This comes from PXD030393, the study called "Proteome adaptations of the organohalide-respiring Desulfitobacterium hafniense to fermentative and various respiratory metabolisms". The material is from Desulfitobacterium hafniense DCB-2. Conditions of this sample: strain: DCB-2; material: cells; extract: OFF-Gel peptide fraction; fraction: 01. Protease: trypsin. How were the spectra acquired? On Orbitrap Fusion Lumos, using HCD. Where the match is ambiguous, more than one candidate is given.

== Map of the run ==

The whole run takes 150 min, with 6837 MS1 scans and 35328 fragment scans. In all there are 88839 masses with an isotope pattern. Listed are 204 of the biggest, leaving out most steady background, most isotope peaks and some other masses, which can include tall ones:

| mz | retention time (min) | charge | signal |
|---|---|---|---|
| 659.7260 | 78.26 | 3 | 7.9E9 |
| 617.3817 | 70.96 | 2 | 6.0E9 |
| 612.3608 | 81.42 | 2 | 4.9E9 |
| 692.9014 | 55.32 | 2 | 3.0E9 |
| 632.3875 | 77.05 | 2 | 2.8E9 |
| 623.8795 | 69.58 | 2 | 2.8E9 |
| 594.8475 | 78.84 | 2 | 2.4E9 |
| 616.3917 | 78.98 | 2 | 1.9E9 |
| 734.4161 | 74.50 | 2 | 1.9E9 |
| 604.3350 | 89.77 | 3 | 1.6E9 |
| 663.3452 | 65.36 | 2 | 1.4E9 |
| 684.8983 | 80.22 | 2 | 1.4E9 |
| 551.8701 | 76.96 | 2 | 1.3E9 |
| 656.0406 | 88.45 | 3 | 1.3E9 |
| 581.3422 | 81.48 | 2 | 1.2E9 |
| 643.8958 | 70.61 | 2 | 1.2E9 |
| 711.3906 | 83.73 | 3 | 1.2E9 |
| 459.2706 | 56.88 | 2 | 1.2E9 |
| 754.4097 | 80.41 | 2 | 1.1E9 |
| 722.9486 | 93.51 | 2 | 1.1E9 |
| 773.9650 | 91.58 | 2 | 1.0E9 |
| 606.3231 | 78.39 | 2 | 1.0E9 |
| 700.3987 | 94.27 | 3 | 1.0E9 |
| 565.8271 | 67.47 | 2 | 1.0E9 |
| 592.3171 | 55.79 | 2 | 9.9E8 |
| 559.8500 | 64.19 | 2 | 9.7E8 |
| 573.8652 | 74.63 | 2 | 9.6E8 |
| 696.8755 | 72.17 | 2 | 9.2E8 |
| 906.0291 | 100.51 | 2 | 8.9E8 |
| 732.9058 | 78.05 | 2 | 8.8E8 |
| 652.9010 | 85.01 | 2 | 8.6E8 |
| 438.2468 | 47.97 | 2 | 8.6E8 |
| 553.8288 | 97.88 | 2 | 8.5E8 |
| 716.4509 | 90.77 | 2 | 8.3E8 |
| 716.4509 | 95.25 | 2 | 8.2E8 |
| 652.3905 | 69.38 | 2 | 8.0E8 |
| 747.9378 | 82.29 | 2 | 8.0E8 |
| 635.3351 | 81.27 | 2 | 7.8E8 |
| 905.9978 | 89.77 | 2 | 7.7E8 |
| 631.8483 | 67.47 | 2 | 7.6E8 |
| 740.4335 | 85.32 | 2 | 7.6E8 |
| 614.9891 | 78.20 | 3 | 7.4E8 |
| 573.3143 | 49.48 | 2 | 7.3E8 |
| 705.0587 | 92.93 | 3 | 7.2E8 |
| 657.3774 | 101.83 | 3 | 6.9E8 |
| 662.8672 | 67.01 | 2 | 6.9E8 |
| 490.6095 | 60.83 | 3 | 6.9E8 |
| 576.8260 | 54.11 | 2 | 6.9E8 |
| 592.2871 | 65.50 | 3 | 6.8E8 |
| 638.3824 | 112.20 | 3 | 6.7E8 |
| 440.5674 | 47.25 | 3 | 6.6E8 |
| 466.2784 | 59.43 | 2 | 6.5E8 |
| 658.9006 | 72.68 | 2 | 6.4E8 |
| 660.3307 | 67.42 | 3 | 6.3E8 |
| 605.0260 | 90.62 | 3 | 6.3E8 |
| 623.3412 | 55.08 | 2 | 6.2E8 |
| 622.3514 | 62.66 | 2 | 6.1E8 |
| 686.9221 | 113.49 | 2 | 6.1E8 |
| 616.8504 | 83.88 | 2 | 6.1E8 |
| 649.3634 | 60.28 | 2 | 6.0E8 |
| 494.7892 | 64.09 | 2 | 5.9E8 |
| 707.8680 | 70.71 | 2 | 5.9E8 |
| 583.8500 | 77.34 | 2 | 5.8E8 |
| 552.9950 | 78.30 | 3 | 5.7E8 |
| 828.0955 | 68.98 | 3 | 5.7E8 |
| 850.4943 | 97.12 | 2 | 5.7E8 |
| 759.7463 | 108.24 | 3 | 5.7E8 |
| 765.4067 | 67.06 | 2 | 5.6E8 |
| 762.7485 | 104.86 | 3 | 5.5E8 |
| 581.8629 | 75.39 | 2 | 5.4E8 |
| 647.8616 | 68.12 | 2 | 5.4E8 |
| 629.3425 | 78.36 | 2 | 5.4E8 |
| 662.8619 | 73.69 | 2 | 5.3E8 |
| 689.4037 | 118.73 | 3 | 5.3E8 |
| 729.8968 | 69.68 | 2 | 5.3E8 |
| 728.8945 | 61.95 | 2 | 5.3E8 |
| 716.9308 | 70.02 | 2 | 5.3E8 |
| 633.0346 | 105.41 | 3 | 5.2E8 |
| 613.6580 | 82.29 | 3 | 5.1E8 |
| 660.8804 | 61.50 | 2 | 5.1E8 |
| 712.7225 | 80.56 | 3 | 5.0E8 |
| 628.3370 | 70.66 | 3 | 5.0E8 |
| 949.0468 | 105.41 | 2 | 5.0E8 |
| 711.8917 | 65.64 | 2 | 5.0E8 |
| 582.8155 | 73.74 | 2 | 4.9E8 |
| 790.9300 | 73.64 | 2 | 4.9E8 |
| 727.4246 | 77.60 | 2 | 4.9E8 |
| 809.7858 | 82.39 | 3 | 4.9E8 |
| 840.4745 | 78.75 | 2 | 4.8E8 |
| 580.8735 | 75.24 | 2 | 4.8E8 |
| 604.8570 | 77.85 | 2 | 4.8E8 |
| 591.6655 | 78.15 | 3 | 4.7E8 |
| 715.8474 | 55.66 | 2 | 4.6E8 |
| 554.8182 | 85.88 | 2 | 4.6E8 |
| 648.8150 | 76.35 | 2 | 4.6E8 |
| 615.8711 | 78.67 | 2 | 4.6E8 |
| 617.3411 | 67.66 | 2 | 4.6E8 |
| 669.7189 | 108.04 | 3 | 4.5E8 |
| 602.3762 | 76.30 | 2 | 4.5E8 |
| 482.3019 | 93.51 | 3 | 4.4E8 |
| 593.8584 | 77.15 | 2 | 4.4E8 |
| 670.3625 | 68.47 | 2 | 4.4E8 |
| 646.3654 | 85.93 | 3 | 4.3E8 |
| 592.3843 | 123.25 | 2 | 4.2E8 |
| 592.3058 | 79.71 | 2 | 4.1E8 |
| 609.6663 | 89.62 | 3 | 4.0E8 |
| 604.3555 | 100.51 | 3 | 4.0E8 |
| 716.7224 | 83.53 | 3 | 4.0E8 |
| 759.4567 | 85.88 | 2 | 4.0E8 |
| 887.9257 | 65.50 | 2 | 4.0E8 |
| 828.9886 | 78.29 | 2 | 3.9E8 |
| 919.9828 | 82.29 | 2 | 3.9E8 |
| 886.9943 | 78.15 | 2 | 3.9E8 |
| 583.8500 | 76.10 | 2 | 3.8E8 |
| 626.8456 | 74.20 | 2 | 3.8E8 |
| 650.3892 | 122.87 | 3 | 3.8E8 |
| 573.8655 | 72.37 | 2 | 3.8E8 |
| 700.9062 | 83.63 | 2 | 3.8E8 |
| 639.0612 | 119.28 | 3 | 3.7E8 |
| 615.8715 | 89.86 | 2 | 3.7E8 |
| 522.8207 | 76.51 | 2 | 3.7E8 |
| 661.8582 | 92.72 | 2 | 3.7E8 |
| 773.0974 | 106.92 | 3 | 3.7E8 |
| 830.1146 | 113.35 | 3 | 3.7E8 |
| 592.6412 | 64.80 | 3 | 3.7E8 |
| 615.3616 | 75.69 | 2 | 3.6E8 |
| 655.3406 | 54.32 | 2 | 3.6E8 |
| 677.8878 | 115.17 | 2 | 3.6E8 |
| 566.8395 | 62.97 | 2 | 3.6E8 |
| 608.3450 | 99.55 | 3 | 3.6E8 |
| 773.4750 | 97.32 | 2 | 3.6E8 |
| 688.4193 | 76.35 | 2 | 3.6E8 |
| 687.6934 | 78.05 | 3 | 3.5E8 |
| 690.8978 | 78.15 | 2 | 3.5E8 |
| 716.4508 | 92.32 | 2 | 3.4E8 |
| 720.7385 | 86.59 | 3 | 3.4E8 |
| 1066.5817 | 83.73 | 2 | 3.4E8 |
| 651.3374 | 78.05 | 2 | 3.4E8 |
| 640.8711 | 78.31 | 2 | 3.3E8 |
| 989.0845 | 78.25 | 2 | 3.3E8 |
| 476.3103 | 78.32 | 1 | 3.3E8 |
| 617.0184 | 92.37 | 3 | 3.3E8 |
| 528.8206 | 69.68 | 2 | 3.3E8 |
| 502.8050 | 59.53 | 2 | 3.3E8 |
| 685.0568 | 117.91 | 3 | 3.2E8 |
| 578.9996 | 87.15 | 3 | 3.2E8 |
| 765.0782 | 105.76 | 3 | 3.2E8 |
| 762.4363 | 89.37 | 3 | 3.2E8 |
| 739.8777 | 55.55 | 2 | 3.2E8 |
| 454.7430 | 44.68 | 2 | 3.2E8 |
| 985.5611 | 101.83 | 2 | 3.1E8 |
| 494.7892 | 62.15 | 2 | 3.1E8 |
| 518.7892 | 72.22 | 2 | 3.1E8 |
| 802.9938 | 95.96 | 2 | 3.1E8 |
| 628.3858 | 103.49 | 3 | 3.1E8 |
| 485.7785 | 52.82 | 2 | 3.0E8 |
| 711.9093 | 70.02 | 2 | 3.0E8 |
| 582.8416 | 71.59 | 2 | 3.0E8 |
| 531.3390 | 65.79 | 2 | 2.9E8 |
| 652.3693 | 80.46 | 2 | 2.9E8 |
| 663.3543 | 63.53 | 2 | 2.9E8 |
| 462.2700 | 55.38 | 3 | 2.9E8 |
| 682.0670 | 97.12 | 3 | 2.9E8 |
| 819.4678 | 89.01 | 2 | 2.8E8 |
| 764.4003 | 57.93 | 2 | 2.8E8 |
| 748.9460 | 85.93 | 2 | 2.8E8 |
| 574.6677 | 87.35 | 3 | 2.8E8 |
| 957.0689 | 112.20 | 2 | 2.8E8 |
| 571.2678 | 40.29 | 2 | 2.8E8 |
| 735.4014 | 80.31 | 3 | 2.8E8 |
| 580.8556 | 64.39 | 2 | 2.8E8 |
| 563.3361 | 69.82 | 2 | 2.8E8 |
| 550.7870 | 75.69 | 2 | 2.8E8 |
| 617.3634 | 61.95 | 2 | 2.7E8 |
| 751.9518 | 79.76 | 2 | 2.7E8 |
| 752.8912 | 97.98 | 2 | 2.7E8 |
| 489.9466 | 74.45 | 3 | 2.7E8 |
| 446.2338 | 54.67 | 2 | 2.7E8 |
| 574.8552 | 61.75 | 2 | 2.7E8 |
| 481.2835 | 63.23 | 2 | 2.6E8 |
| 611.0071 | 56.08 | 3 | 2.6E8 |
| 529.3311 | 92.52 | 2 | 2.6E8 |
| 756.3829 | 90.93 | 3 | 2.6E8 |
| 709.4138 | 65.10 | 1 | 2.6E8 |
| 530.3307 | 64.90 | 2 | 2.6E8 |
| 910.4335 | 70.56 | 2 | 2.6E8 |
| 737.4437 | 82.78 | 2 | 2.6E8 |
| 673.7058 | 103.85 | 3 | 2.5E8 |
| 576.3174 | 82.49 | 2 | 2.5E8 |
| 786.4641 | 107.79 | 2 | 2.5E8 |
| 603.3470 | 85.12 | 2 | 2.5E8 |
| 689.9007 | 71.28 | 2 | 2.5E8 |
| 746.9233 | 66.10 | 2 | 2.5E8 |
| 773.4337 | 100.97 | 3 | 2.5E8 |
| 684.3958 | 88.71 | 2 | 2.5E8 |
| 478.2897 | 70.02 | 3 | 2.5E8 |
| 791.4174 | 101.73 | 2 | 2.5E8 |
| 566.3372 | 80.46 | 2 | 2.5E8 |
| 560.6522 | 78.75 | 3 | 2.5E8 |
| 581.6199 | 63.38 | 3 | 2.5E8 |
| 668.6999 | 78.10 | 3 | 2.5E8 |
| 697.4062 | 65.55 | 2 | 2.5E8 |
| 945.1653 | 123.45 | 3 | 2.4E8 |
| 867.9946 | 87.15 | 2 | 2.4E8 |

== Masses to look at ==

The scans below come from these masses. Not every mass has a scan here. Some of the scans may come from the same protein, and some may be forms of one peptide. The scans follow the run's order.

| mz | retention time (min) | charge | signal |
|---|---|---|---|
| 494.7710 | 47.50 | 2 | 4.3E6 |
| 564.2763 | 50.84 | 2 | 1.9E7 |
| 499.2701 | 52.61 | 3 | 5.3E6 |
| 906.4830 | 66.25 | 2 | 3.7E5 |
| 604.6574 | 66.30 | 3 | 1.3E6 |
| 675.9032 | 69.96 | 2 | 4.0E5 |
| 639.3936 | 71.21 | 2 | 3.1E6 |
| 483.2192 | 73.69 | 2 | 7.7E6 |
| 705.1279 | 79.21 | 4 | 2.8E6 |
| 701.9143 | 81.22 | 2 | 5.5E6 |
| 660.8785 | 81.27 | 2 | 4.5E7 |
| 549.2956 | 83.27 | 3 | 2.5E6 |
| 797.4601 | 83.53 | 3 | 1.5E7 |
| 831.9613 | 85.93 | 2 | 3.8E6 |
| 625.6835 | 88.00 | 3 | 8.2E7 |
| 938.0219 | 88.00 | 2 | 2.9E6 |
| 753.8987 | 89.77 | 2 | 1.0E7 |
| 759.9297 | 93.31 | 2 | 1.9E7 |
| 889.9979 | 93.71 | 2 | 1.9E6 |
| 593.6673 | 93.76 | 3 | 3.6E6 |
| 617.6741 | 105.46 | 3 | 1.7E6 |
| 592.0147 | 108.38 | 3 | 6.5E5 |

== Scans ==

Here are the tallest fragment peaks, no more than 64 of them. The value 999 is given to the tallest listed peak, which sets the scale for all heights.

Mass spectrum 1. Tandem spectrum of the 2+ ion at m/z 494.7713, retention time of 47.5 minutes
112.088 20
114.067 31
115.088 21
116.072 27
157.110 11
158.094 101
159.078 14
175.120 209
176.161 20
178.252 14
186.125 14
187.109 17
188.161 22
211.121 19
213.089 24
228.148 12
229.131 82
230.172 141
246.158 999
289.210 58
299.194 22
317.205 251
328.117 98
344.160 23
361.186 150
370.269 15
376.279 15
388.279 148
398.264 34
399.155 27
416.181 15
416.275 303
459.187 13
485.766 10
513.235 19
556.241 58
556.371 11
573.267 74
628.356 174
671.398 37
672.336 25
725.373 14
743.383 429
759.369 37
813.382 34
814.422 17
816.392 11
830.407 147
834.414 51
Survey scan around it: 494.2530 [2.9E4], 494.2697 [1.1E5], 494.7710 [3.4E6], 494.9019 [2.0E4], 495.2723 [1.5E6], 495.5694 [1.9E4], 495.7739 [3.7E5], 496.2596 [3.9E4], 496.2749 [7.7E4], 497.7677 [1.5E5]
Ranking:
#1 (+229.16)-SVPDDAR	near certain, 99%
What each peak is:
y2 246.158
b5 743.383
b2 416.275
b1 317.205
y1 175.120
b4 628.356
y3 361.186
a2 388.279
cleaved tag 230.172
y1-17 158.094
internal PDD 328.117
y2-17 229.131
y5 573.267
y5-17 556.241
a1 289.210
b2-18 398.264
internal PDDA 399.155
y6 672.336
internal PD 213.089
y3-17 344.160
R-17 immonium 112.088
b6 814.422
b5-18 725.373
y4-17 459.187
y2-18 228.148
y1-18 157.110
prec-18^2 485.766

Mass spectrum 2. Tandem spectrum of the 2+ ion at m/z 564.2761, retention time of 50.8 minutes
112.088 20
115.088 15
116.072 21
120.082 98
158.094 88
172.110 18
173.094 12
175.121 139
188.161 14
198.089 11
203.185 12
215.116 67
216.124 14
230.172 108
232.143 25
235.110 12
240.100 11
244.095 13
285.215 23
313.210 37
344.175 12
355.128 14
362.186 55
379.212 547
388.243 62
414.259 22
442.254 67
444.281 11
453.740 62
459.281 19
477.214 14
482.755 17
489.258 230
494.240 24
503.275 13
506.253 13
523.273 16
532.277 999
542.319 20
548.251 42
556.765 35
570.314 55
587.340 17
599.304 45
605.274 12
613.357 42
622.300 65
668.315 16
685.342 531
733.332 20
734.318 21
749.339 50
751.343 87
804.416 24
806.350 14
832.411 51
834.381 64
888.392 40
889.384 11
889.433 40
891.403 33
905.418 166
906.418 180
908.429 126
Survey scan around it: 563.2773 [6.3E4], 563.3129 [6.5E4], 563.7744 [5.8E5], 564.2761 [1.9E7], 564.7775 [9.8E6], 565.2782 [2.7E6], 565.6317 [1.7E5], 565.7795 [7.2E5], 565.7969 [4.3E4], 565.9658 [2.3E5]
Ranking:
#1 (+229.16)-M(+15.99)EQDFGR	near certain, 99%
What each peak is:
prec-64^2 532.277
y3 379.212
b4-64 685.342
y1 175.121
cleaved tag 230.172
F immonium 120.082
y1-17 158.094
y6 751.343
y2-17 215.116
b2-64 442.254
y5 622.300
y3-17 362.186
b3-64 570.314
b5-64 832.411
b4 749.339
b6-64 889.433
y2 232.143
y4 494.240
y6-17 734.318
R-17 immonium 112.088
y6-18 733.332
y4-17 477.214
b2 506.253
y5-17 605.274

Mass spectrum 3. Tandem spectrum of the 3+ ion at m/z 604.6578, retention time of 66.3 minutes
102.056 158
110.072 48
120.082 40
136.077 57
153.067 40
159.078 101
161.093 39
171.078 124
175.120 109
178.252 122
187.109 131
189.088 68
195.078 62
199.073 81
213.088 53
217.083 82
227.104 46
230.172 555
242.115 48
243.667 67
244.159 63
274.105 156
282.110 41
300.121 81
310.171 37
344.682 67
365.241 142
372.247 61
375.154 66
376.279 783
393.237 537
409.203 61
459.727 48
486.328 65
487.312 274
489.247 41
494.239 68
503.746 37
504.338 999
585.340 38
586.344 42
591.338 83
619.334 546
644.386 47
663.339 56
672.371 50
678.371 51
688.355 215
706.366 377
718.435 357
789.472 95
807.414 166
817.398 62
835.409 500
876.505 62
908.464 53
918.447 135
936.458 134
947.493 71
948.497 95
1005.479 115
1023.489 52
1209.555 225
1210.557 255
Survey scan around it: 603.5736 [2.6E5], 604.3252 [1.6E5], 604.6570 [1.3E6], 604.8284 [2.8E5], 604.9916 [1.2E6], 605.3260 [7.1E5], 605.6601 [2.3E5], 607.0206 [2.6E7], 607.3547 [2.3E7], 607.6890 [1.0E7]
Ranking:
#1 (+229.16)-YPESETSADVQK(+229.16)	near certain, 99%
What each peak is:
y2 504.338
y1 376.279
cleaved tag 230.172
b3 619.334
b1 393.237
b5 835.409
b4 706.366
y4 718.435
y2-17 487.312
b9 13C 1210.557
b9 1209.555
b4-18 688.355
a5 807.414
E immonium 102.056
internal SAD 274.105
a1 365.241
b6-18 918.447
b6 936.458
internal TS-18 171.078
b7-18 1005.479
internal SA 159.078
y5 789.472
a3 591.338
internal ES 217.083
internal ES-18 199.073
internal TS 189.088
internal TSAD 375.154
y2-18 486.328
y2-17^2 244.159
b5-18 817.398
y6 876.505
Y immonium 136.077
a6 908.464
b7 1023.489
a4 678.371
internal PE 227.104
internal TS-28 161.093

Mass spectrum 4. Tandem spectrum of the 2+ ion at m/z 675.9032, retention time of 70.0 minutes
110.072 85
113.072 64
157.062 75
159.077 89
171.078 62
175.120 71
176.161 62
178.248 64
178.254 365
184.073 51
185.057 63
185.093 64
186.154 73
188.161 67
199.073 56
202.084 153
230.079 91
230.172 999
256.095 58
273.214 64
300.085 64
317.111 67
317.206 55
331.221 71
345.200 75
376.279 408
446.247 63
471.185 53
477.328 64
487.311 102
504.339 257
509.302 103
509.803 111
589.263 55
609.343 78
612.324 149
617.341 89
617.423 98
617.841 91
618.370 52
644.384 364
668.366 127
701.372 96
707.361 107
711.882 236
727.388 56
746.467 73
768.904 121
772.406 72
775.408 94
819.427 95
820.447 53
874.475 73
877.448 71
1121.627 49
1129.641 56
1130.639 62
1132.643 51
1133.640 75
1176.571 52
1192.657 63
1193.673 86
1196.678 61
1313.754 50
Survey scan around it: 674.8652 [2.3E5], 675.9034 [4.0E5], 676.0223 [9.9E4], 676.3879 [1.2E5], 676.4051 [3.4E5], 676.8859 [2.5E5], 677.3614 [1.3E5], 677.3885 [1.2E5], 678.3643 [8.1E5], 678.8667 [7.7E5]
Ranking:
#1 (+229.16)-SESLEVTK(+229.16)	very likely, 90%
What each peak is:
cleaved tag 230.172
y1 376.279
b5 775.408
b6 874.475
y2 477.328
b2 446.247
b1 317.206

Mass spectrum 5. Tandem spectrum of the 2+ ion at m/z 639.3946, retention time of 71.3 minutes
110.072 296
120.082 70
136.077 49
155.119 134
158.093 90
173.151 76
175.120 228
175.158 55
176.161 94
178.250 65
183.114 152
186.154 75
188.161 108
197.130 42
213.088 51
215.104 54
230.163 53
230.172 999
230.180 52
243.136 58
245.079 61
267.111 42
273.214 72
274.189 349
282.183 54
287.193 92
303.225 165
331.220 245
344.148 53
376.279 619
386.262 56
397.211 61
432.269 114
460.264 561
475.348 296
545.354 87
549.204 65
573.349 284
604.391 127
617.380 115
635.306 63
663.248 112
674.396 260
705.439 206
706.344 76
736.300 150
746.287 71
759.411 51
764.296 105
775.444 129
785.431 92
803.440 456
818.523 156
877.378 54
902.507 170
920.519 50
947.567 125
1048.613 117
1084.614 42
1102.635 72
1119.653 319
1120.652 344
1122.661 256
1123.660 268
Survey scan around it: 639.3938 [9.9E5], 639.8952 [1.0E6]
Ranking:
#1 (+229.16)-TELTEVK(+229.16)	near certain, 99%
What each peak is:
cleaved tag 230.172
y1 376.279
b2 460.264
b5 803.440
y2 475.348
b3 573.349
b4 674.396
b1 331.220
y4 705.439
b6 902.507
a1 303.225
y5 818.523
a5 775.444
y3 604.391
y6 947.567
a2 432.269
b5-18 785.431
a3 545.354

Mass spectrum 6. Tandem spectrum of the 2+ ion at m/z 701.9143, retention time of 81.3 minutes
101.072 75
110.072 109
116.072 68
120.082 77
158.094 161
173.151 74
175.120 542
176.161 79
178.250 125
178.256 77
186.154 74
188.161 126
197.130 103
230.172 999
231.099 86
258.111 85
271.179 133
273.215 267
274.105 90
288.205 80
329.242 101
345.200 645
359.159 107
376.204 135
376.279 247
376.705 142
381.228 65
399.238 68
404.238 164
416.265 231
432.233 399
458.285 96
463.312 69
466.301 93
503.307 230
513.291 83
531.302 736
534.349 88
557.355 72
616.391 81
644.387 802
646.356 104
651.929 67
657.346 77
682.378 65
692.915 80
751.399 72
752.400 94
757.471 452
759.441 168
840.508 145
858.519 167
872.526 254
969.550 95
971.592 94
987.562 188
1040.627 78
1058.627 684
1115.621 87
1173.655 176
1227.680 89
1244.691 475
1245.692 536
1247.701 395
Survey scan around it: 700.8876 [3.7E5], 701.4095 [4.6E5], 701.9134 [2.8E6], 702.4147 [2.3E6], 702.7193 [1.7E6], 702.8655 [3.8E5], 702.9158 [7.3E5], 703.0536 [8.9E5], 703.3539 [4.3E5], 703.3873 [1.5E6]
Ranking:
#1 (+229.16)-DSVILTEQIR	near certain, 99%
What each peak is:
cleaved tag 230.172
b4 644.387
b3 531.302
y9 1058.627
b1 345.200
y1 175.120
b5 757.471
b2 432.233
y7 872.526
y3 416.265
a3 503.307
b7 987.562
y6 759.441
b6 858.519
a2 404.238
y1-17 158.094
b6-18 840.508
y2-17 271.179
internal TEQ 359.159
y5 646.356
b7-18 969.550
y8 971.592
b8 1115.621
internal TE 231.099
internal EQ 258.111
b3-18 513.291
a4 616.391
y2 288.205
Q immonium 101.072
y3-17 399.238

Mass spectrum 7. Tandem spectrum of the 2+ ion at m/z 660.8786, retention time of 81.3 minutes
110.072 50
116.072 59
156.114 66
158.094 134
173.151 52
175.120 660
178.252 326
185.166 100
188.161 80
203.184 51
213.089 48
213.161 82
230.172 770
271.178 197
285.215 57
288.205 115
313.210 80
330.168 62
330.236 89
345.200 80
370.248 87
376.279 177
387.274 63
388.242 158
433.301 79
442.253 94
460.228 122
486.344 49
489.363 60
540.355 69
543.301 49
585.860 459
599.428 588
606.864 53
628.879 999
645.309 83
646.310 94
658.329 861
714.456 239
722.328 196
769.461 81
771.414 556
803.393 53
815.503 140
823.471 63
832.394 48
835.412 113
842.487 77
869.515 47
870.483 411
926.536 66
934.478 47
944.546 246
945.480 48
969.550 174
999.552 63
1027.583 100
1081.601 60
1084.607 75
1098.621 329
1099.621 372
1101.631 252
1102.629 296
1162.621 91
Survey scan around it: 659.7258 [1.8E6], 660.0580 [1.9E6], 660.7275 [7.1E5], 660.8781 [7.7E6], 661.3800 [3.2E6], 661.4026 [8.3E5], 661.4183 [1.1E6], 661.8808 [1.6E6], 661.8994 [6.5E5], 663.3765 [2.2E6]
Ranking:
#1 (+229.16)-M(+15.99)ETDLVVLR	near certain, 99%
What each peak is:
prec-64^2 628.879
b4-64 658.329
cleaved tag 230.172
y1 175.120
y5 599.428
b5-64 771.414
b6-64 870.483
y8 944.546
y6 714.456
y2-17 271.178
b4 722.328
b7-64 969.550
y7 815.503
y1-17 158.094
y2 288.205
b5 835.412
b2-64 442.253
y3-17 370.248
y8-18 926.536
y3 387.274
internal TDL 330.168
y4 486.344
b3-64 543.301
b6 934.478

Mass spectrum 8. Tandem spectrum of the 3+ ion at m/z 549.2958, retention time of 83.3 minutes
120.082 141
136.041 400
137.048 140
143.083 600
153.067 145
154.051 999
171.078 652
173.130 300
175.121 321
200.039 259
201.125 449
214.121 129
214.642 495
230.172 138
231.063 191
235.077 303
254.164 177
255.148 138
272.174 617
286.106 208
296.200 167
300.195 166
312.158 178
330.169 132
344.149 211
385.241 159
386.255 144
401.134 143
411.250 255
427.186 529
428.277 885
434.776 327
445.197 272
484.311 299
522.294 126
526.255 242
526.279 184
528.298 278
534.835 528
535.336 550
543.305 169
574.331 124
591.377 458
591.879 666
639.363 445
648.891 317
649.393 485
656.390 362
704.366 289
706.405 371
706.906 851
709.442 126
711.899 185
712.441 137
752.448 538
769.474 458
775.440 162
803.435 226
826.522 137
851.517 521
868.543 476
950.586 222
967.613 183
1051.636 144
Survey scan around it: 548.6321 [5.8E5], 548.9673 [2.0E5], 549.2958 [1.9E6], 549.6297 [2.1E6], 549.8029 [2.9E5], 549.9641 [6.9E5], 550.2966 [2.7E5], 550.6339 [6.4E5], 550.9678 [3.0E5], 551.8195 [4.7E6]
Ranking:
#1 SM(+15.99)DDLTVVILDRPR	near certain, 99%
What each peak is:
y3 428.277
y10^2 13C 591.879
b2-64 171.078
y2 272.174
y9^2 13C 535.336
y6-17 752.448
y9^2 534.835
y7-17 851.517
y3^2 214.642
y11^2 13C 649.393
y7 868.543
y6 769.474
y10^2 591.377
internal TV 201.125
y5-17 639.363
y12^2 706.405
y5 656.390
y7^2 434.776
y1 175.121
y11^2 648.891
b2 235.077
internal TV-28 173.130
y8^2 484.311
internal DDLT 445.197
y3-17 411.250
y8-17 950.586
internal DDL 344.149
b3-64 286.106
internal DD 231.063
y4-17 526.279
y8 967.613
internal DLT-18 312.158
y2-18 254.164
y4 543.305
internal TVV 300.195
y6^2 385.241
y9-17 1051.636
b4-64 401.134
y2-17 255.148
internal DLT 330.169

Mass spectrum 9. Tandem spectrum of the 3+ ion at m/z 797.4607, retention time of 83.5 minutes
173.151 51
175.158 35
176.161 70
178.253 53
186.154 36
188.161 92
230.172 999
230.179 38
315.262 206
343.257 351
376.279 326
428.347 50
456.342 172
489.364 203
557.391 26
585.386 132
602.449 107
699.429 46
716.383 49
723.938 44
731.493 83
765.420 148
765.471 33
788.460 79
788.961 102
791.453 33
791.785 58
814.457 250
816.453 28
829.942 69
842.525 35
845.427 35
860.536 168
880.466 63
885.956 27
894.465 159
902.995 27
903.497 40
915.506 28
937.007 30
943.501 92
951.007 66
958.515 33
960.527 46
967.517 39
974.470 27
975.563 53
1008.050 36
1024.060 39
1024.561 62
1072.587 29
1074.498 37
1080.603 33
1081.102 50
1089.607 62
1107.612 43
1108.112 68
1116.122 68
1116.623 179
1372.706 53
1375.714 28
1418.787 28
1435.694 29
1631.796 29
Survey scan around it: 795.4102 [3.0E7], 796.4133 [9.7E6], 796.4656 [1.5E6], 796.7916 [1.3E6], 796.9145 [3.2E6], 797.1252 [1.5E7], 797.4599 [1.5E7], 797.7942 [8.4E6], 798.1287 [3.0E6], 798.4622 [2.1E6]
Ranking:
#1 (+229.16)-LIENDEK(+229.16)NDEEIIK(+229.16) via the M+1 peak	near certain, 99%
What each peak is:
cleaved tag 230.172
b1 343.257
y1 376.279
b5 814.457
a1 315.262
y2 489.364
b2 456.342
y5 860.536
b11^2 894.465
b9^2 765.420
b3 585.386
y3 602.449
y9^2 13C 788.961
b6 943.501
y4 731.493
y9^2 788.460
b10^2 829.942
b12^2 951.007
y13^2 13C 1024.561
y7 1089.607
prec-17^3 13C 791.785
y6 975.563
a2 428.347
internal NDEK(+229.16) 716.383
b4 699.429
y8^2 723.938
y11^2 13C 903.497
y13^2 1024.060
y12^2 967.517
y5-18 842.525
prec-17^3 791.453
y12-18^2 958.515
y7-17 1072.587
a6 915.506
y11^2 902.995
b11-17^2 885.956
a3 557.391

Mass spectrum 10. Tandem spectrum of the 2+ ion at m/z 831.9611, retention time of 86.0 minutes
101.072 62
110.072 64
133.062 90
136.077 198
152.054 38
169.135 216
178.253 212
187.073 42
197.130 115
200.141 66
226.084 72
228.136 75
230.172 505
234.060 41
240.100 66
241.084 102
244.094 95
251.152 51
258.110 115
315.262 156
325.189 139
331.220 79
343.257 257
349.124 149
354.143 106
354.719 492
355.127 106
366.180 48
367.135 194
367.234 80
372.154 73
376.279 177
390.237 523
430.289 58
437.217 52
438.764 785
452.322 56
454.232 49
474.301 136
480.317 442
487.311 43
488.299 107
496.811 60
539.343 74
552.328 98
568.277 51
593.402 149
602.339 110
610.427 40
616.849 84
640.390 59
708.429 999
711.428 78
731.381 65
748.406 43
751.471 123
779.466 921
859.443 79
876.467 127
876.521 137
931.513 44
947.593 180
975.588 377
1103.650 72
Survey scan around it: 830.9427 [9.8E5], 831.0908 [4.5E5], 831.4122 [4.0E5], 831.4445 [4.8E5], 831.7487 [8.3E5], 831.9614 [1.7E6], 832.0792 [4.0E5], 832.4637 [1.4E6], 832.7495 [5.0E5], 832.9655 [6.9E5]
Ranking:
#1 (+229.16)-IHLDAPVQENLAN	near certain, 99%
What each peak is:
b4 708.429
b5 779.466
b6^2 438.764
cleaved tag 230.172
b2 480.317
b7 975.588
b1 343.257
internal PV-28 169.135
a7 947.593
a1 315.262
b3 593.402
internal PVQ 325.189
b6 876.521
a5 751.471
internal PV 197.130
internal QE 258.110
b7^2 488.299
internal QEN-18 354.143
b8^2 552.328
internal EN 244.094
y1 133.062
b9^2 616.849
internal VQ 228.136
internal QEN 372.154
internal EN-18 226.084
b8 1103.650
internal QE-18 240.100
internal VQ-28 200.141
H immonium 110.072
Q immonium 101.072
a2 452.322
internal HLDA 437.217
internal PVQEN 568.277
internal HL 251.152
internal PVQE 454.232
internal HLD 366.180
y2-17 187.073

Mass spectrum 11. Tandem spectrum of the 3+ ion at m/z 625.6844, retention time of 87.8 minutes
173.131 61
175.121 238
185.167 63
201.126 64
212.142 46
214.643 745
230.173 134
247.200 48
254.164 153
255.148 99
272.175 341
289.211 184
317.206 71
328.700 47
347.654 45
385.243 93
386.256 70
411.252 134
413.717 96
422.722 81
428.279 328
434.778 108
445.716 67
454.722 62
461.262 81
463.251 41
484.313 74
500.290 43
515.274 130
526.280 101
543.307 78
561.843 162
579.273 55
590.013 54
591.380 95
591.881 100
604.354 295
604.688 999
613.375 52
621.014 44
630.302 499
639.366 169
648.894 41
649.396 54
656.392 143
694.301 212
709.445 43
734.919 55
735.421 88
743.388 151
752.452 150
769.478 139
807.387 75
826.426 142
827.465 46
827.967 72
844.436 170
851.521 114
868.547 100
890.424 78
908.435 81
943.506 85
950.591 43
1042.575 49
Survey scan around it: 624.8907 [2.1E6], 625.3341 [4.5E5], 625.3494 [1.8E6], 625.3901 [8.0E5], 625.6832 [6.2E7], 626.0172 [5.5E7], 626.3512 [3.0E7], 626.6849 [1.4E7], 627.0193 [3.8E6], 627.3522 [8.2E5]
Against scan 8, the neutral mass is about 229.17 Da heavier. The peaks in common include that scan's y5, y6, y6^2, y7, y7^2, y8^2, y10^2 and y11^2.
Ranking:
#1 (+229.16)-SM(+15.99)DDLTVVILDRPR	near certain, 99%
What each peak is:
y3^2 214.643
b4-64 630.302
y2 272.175
y3 428.279
prec-64^3 604.354
y1 175.121
b4 694.301
a1 289.211
b6-64 844.436
y5-17 639.366
y2-18 254.164
b5-64 743.388
y6-17 752.452
y5 656.392
y6 769.478
y3-17 411.252
cleaved tag 230.173
b3-64 515.274
y7-17 851.521
y7^2 434.778
y4-17 526.280
y10^2 13C 591.881
y7 868.547
y2-17 255.148
y10^2 591.380
y6^2 385.243
b7-64 943.506
b6 908.435
b6-18 890.424
y4 543.307
b5 807.387
y8^2 484.313
b1 317.206
internal TV 201.126
internal TV-28 173.131
b3 579.273
y11^2 13C 649.396
b8-64 1042.575
y5^2 328.700
y8-17 950.591
y11^2 648.894

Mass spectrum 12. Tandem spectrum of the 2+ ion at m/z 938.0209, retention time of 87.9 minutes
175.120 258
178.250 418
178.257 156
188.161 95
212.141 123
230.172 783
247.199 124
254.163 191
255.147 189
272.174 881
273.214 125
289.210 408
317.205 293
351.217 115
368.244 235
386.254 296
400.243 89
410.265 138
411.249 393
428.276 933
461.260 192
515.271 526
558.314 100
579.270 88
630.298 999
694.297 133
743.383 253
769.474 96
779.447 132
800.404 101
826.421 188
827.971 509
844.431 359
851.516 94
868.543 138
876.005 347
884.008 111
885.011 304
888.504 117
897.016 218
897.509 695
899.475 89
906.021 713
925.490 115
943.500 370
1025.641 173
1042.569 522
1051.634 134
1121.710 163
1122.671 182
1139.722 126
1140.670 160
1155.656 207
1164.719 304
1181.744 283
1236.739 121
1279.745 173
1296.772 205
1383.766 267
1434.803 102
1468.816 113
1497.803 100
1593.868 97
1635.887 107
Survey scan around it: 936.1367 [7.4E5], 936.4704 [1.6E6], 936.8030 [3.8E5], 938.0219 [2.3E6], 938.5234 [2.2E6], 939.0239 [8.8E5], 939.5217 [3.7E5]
Same neutral mass as scan 11, in a different charge state and at about the same time. Shared peaks include scan 11's b1, b3, b4, y1, y2, y3, y6 and y7.
Ranking:
#1 (+229.16)-SM(+15.99)DDLTVVILDRPR	near certain, 99%
What each peak is:
b4-64 630.298
y3 428.276
y2 272.174
cleaved tag 230.172
prec-64^2 906.021
b3-64 515.271
b8-64 1042.569
a1 289.210
y3-17 411.249
b7-64 943.500
b6-64 844.431
y10-17 1164.719
b1 317.205
y10 1181.744
b11-64 1383.766
y1 175.120
b5-64 743.383
b9-64 1155.656
y11 1296.772
y2-18 254.163
y2-17 255.147
y11-17 1279.745
y7 868.543
y3-18 410.265
y9-17 1051.634
b4 694.297
y6 769.474
y7-17 851.516
b2-64 400.243
b3 579.270

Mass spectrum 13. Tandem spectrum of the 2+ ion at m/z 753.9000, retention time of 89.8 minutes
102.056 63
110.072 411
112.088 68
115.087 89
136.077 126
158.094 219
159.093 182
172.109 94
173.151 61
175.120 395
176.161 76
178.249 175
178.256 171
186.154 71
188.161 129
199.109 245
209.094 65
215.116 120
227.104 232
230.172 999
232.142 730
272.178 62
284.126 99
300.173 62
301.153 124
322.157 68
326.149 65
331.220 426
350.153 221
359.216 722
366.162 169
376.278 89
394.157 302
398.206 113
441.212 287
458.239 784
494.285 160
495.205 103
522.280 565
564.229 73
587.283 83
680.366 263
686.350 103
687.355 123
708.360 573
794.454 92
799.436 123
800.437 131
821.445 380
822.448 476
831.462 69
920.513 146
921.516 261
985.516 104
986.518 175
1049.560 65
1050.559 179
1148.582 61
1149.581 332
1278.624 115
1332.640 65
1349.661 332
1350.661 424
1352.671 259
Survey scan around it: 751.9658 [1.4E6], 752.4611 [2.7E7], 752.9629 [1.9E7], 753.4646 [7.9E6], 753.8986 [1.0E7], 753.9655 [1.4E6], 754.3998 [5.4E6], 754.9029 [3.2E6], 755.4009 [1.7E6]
Ranking:
#1 (+229.16)-EYWIVEPEGR	near certain, 99%
What each peak is:
cleaved tag 230.172
y4 458.239
y2 232.142
b1 359.216
b3 708.360
b2 522.280
a1 331.220
y1 175.120
b4 821.445
y4-17 441.212
a3 680.366
internal EP-28 199.109
internal EP 227.104
internal YW 350.153
y1-17 158.094
W immonium 159.093
a2 494.285
b5 920.513
Y immonium 136.077
y7 799.436
y2-17 215.116
y8 985.516
y6 686.350
internal PEG 284.126
y5 587.283
internal YW-28 322.157
R-17 immonium 112.088
b6 1049.560
internal EP-18 209.094
E immonium 102.056
internal WI 300.173
internal WI-28 272.178
y9 1148.582

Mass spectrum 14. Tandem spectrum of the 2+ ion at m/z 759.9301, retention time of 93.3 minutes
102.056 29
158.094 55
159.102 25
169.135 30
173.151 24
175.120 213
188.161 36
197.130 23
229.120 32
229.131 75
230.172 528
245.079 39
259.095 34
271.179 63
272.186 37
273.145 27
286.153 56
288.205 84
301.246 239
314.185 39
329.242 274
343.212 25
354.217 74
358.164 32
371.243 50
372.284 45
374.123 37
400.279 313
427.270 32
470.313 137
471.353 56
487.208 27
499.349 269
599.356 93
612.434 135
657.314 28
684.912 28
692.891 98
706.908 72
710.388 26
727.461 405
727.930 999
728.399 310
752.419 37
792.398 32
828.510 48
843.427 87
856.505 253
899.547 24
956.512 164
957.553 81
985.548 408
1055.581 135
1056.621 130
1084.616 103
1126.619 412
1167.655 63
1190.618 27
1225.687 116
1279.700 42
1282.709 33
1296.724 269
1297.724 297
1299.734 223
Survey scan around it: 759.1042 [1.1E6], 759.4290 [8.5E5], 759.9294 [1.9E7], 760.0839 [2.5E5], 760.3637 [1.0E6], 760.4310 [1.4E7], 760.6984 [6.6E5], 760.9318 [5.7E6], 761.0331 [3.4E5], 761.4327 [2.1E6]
Ranking:
#1 (+229.16)-VAVLDEEVM(+15.99)LR	near certain, 99%
What each peak is:
prec-64^2 727.930
cleaved tag 230.172
y10-64 1126.619
b7 985.548
b5 727.461
b2 400.279
y6-64 728.399
b1 329.242
b3 499.349
b6 856.505
a1 301.246
y1 175.120
y8-64 956.512
y4-64 470.313
y9-64 1055.581
b4 612.434
a8 1056.621
b8 1084.616
y5-64 599.356
y7-64 843.427
y2 288.205
a7 957.553
b9-64 1167.655
y2-17 271.179
a3 471.353
y1-17 158.094
y3-64 371.243
a6 828.510
a2 372.284
internal DEE 374.123
internal LDE 358.164
y6 792.398
E immonium 102.056
y10 1190.618
internal LDEE 487.208

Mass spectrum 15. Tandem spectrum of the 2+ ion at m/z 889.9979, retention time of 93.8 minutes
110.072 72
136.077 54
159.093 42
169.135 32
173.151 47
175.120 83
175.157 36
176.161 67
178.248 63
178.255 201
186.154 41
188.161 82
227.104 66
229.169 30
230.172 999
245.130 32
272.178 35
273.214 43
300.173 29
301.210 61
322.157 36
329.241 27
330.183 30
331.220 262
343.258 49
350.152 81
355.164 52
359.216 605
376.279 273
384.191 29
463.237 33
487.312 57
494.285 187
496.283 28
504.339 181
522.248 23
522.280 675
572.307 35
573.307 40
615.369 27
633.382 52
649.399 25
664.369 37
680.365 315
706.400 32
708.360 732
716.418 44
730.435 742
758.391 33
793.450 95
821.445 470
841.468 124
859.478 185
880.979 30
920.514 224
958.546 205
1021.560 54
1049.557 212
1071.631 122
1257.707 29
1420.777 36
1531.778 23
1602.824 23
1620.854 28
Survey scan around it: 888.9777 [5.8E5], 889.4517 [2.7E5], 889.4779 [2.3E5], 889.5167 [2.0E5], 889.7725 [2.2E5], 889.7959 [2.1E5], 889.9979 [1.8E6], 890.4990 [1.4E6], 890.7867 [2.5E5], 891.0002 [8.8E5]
Ranking:
#1 (+229.16)-EYWIVEPEQK(+229.16)	near certain, 99%
What each peak is:
cleaved tag 230.172
y4 730.435
b3 708.360
b2 522.280
b1 359.216
b4 821.445
a3 680.365
y1 376.279
a1 331.220
b5 920.514
b6 1049.557
y6 958.546
a2 494.285
y5 859.478
y2 504.339
y5-18 841.468
y7 1071.631
a4 793.450
internal YW 350.152
internal EP 227.104
y2-17 487.312
a6 1021.560
Y immonium 136.077
y3 633.382
internal PEQ 355.164
W immonium 159.093
y9 1420.777
internal YW-28 322.157
internal WI-28 272.178
internal YWI 463.237
internal WI 300.173
y8 1257.707
y3-18 615.369

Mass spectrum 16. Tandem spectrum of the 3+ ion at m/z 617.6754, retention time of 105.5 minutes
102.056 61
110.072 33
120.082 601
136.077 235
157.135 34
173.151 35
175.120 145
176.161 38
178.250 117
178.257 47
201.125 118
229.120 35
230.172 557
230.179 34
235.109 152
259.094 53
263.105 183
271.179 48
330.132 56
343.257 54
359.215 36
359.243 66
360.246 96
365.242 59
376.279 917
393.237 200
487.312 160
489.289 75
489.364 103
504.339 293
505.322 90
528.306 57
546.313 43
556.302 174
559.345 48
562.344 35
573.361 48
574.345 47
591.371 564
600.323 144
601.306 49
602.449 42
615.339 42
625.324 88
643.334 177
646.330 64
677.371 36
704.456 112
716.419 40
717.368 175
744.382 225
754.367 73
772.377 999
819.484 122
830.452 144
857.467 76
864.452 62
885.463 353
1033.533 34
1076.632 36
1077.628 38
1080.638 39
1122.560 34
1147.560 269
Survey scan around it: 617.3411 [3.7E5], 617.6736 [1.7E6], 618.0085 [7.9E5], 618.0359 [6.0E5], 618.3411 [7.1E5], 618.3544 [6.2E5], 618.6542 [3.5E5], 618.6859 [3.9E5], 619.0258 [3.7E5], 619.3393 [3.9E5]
Ranking:
#1 (+229.16)-YYSEIFDLSQK(+229.16)	near certain, 99%
What each peak is:
b4 772.377
y1 376.279
F immonium 120.082
y3 591.371
cleaved tag 230.172
b5 885.463
y2 504.339
b7 1147.560
Y immonium 136.077
a4 744.382
b1 393.237
internal FD 263.105
b3 643.334
b2 556.302
y2-17 487.312
internal FD-28 235.109
y5 819.484
internal LS 201.125
y4 704.456
b3-18 625.324
a5 857.467
b4-18 754.367
E immonium 102.056
a1 365.242
a2 528.306
y3-18 573.361
y3-17 574.345
a3 615.339
internal DL 229.120

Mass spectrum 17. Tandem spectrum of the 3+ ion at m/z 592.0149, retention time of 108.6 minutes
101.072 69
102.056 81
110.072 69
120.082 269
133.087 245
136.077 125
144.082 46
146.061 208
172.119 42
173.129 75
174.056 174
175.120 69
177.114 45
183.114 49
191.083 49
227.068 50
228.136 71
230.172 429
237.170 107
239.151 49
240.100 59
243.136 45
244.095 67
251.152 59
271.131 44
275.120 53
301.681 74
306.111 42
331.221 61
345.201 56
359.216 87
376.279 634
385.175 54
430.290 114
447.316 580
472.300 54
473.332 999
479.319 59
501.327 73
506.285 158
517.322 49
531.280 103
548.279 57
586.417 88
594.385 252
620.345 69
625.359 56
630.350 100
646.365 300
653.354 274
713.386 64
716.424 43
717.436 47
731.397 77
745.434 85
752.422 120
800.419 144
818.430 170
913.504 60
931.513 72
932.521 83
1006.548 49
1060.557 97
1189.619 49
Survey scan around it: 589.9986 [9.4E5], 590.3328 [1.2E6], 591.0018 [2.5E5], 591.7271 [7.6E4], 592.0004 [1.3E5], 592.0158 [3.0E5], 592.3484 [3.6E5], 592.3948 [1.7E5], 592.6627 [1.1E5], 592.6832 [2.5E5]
Ranking:
#1 (+229.16)-DWVTSLEQLPK(+229.16)	near certain, 99%
What each peak is:
y2 473.332
y1 376.279
cleaved tag 230.172
b5 818.430
b5-18 800.419
y2^2 237.170
b2 531.280
b3 630.350
b7 1060.557
y3 586.417
b6 13C 932.521
E immonium 102.056
b4 731.397
b6 931.513
Q immonium 101.072
b4-18 713.386
b6-18 913.504
b1 345.201

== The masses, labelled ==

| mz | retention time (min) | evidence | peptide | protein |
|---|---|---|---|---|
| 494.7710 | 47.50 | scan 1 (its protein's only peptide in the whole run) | (+229.16)-SVPDDAR | Transcriptional regulator, MarR family (B8FSR4) (rests on one peptide) |
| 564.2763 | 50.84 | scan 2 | (+229.16)-M(+15.99)EQDFGR | Uncharacterized protein (B8FP11) |
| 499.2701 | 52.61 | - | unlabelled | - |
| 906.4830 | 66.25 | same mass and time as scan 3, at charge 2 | (+229.16)-YPESETSADVQK(+229.16) | Mg chelatase, subunit ChlI (B8FRI9) |
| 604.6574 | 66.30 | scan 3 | (+229.16)-YPESETSADVQK(+229.16) | Mg chelatase, subunit ChlI (B8FRI9) |
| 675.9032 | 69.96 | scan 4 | (+229.16)-SESLEVTK(+229.16) | Mg chelatase, subunit ChlI (B8FRI9) |
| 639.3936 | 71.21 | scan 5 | (+229.16)-TELTEVK(+229.16) | Uncharacterized protein (B8FP11) |
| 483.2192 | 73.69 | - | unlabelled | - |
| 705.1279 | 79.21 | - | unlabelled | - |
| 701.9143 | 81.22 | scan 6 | (+229.16)-DSVILTEQIR | mRNA interferase (B8G286) |
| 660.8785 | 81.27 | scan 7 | (+229.16)-M(+15.99)ETDLVVLR | Uncharacterized protein (B8FP11) |
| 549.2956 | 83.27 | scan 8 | SM(+15.99)DDLTVVILDRPR | Fructose-1,6-bisphosphatase (B8FZ80) |
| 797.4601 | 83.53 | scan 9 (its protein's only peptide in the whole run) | (+229.16)-LIENDEK(+229.16)NDEEIIK(+229.16) via the M+1 peak | Putative restriction endonuclease domain-containing protein (B8FZA6) (rests on one peptide) |
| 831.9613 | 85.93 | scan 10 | (+229.16)-IHLDAPVQENLAN | Fructose-1,6-bisphosphatase (B8FZ80) |
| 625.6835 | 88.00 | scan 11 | (+229.16)-SM(+15.99)DDLTVVILDRPR | Fructose-1,6-bisphosphatase (B8FZ80) |
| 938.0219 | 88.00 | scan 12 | (+229.16)-SM(+15.99)DDLTVVILDRPR | Fructose-1,6-bisphosphatase (B8FZ80) |
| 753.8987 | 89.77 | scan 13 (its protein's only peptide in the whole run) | (+229.16)-EYWIVEPEGR | Putative restriction endonuclease domain-containing protein (B8FZA6) (rests on one peptide) |
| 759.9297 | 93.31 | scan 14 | (+229.16)-VAVLDEEVM(+15.99)LR | mRNA interferase (B8G286) |
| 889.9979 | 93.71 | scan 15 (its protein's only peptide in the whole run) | (+229.16)-EYWIVEPEQK(+229.16) | Putative restriction endonuclease domain-containing protein (B8FSE0) (rests on one peptide) |
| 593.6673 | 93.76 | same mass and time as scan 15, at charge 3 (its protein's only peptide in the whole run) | (+229.16)-EYWIVEPEQK(+229.16) | Putative restriction endonuclease domain-containing protein (B8FSE0) (rests on one peptide) |
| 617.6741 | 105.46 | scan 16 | (+229.16)-YYSEIFDLSQK(+229.16) | DUF1836 domain-containing protein (B8FYK1) |
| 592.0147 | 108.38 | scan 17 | (+229.16)-DWVTSLEQLPK(+229.16) | DUF1836 domain-containing protein (B8FYK1) |

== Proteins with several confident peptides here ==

- Scans 2, 5 and 7: 3 peptides of Uncharacterized protein (Dhaf_1484, B8FP11). These scans cover residues 26-32, 59-67 and 73-79 of its 139 residues.
- Scans 3 and 4: 2 peptides of Mg chelatase, subunit ChlI (Dhaf_3733, B8FRI9). These scans cover residues 243-250 and 402-413 of its 507 residues.
- Scans 6 and 14: 2 peptides of mRNA interferase (Dhaf_1348, B8G286). These scans cover residues 72-81 and 92-102 of its 116 residues.
- Scans 8, 10, 11 and 12: 2 peptides of Fructose-1,6-bisphosphatase (Dhaf_4837, B8FZ80). These scans cover residues 139-151 and 159-172 of its 330 residues.
- Scans 9 and 13: 2 peptides of Putative restriction endonuclease domain-containing protein (Dhaf_0120, B8FZA6). These scans cover residues 72-85 and 139-148 of its 191 residues.
- Scans 16 and 17: 2 peptides of DUF1836 domain-containing protein (Dhaf_2901, B8FYK1). These scans cover residues 118-139 of its 195 residues.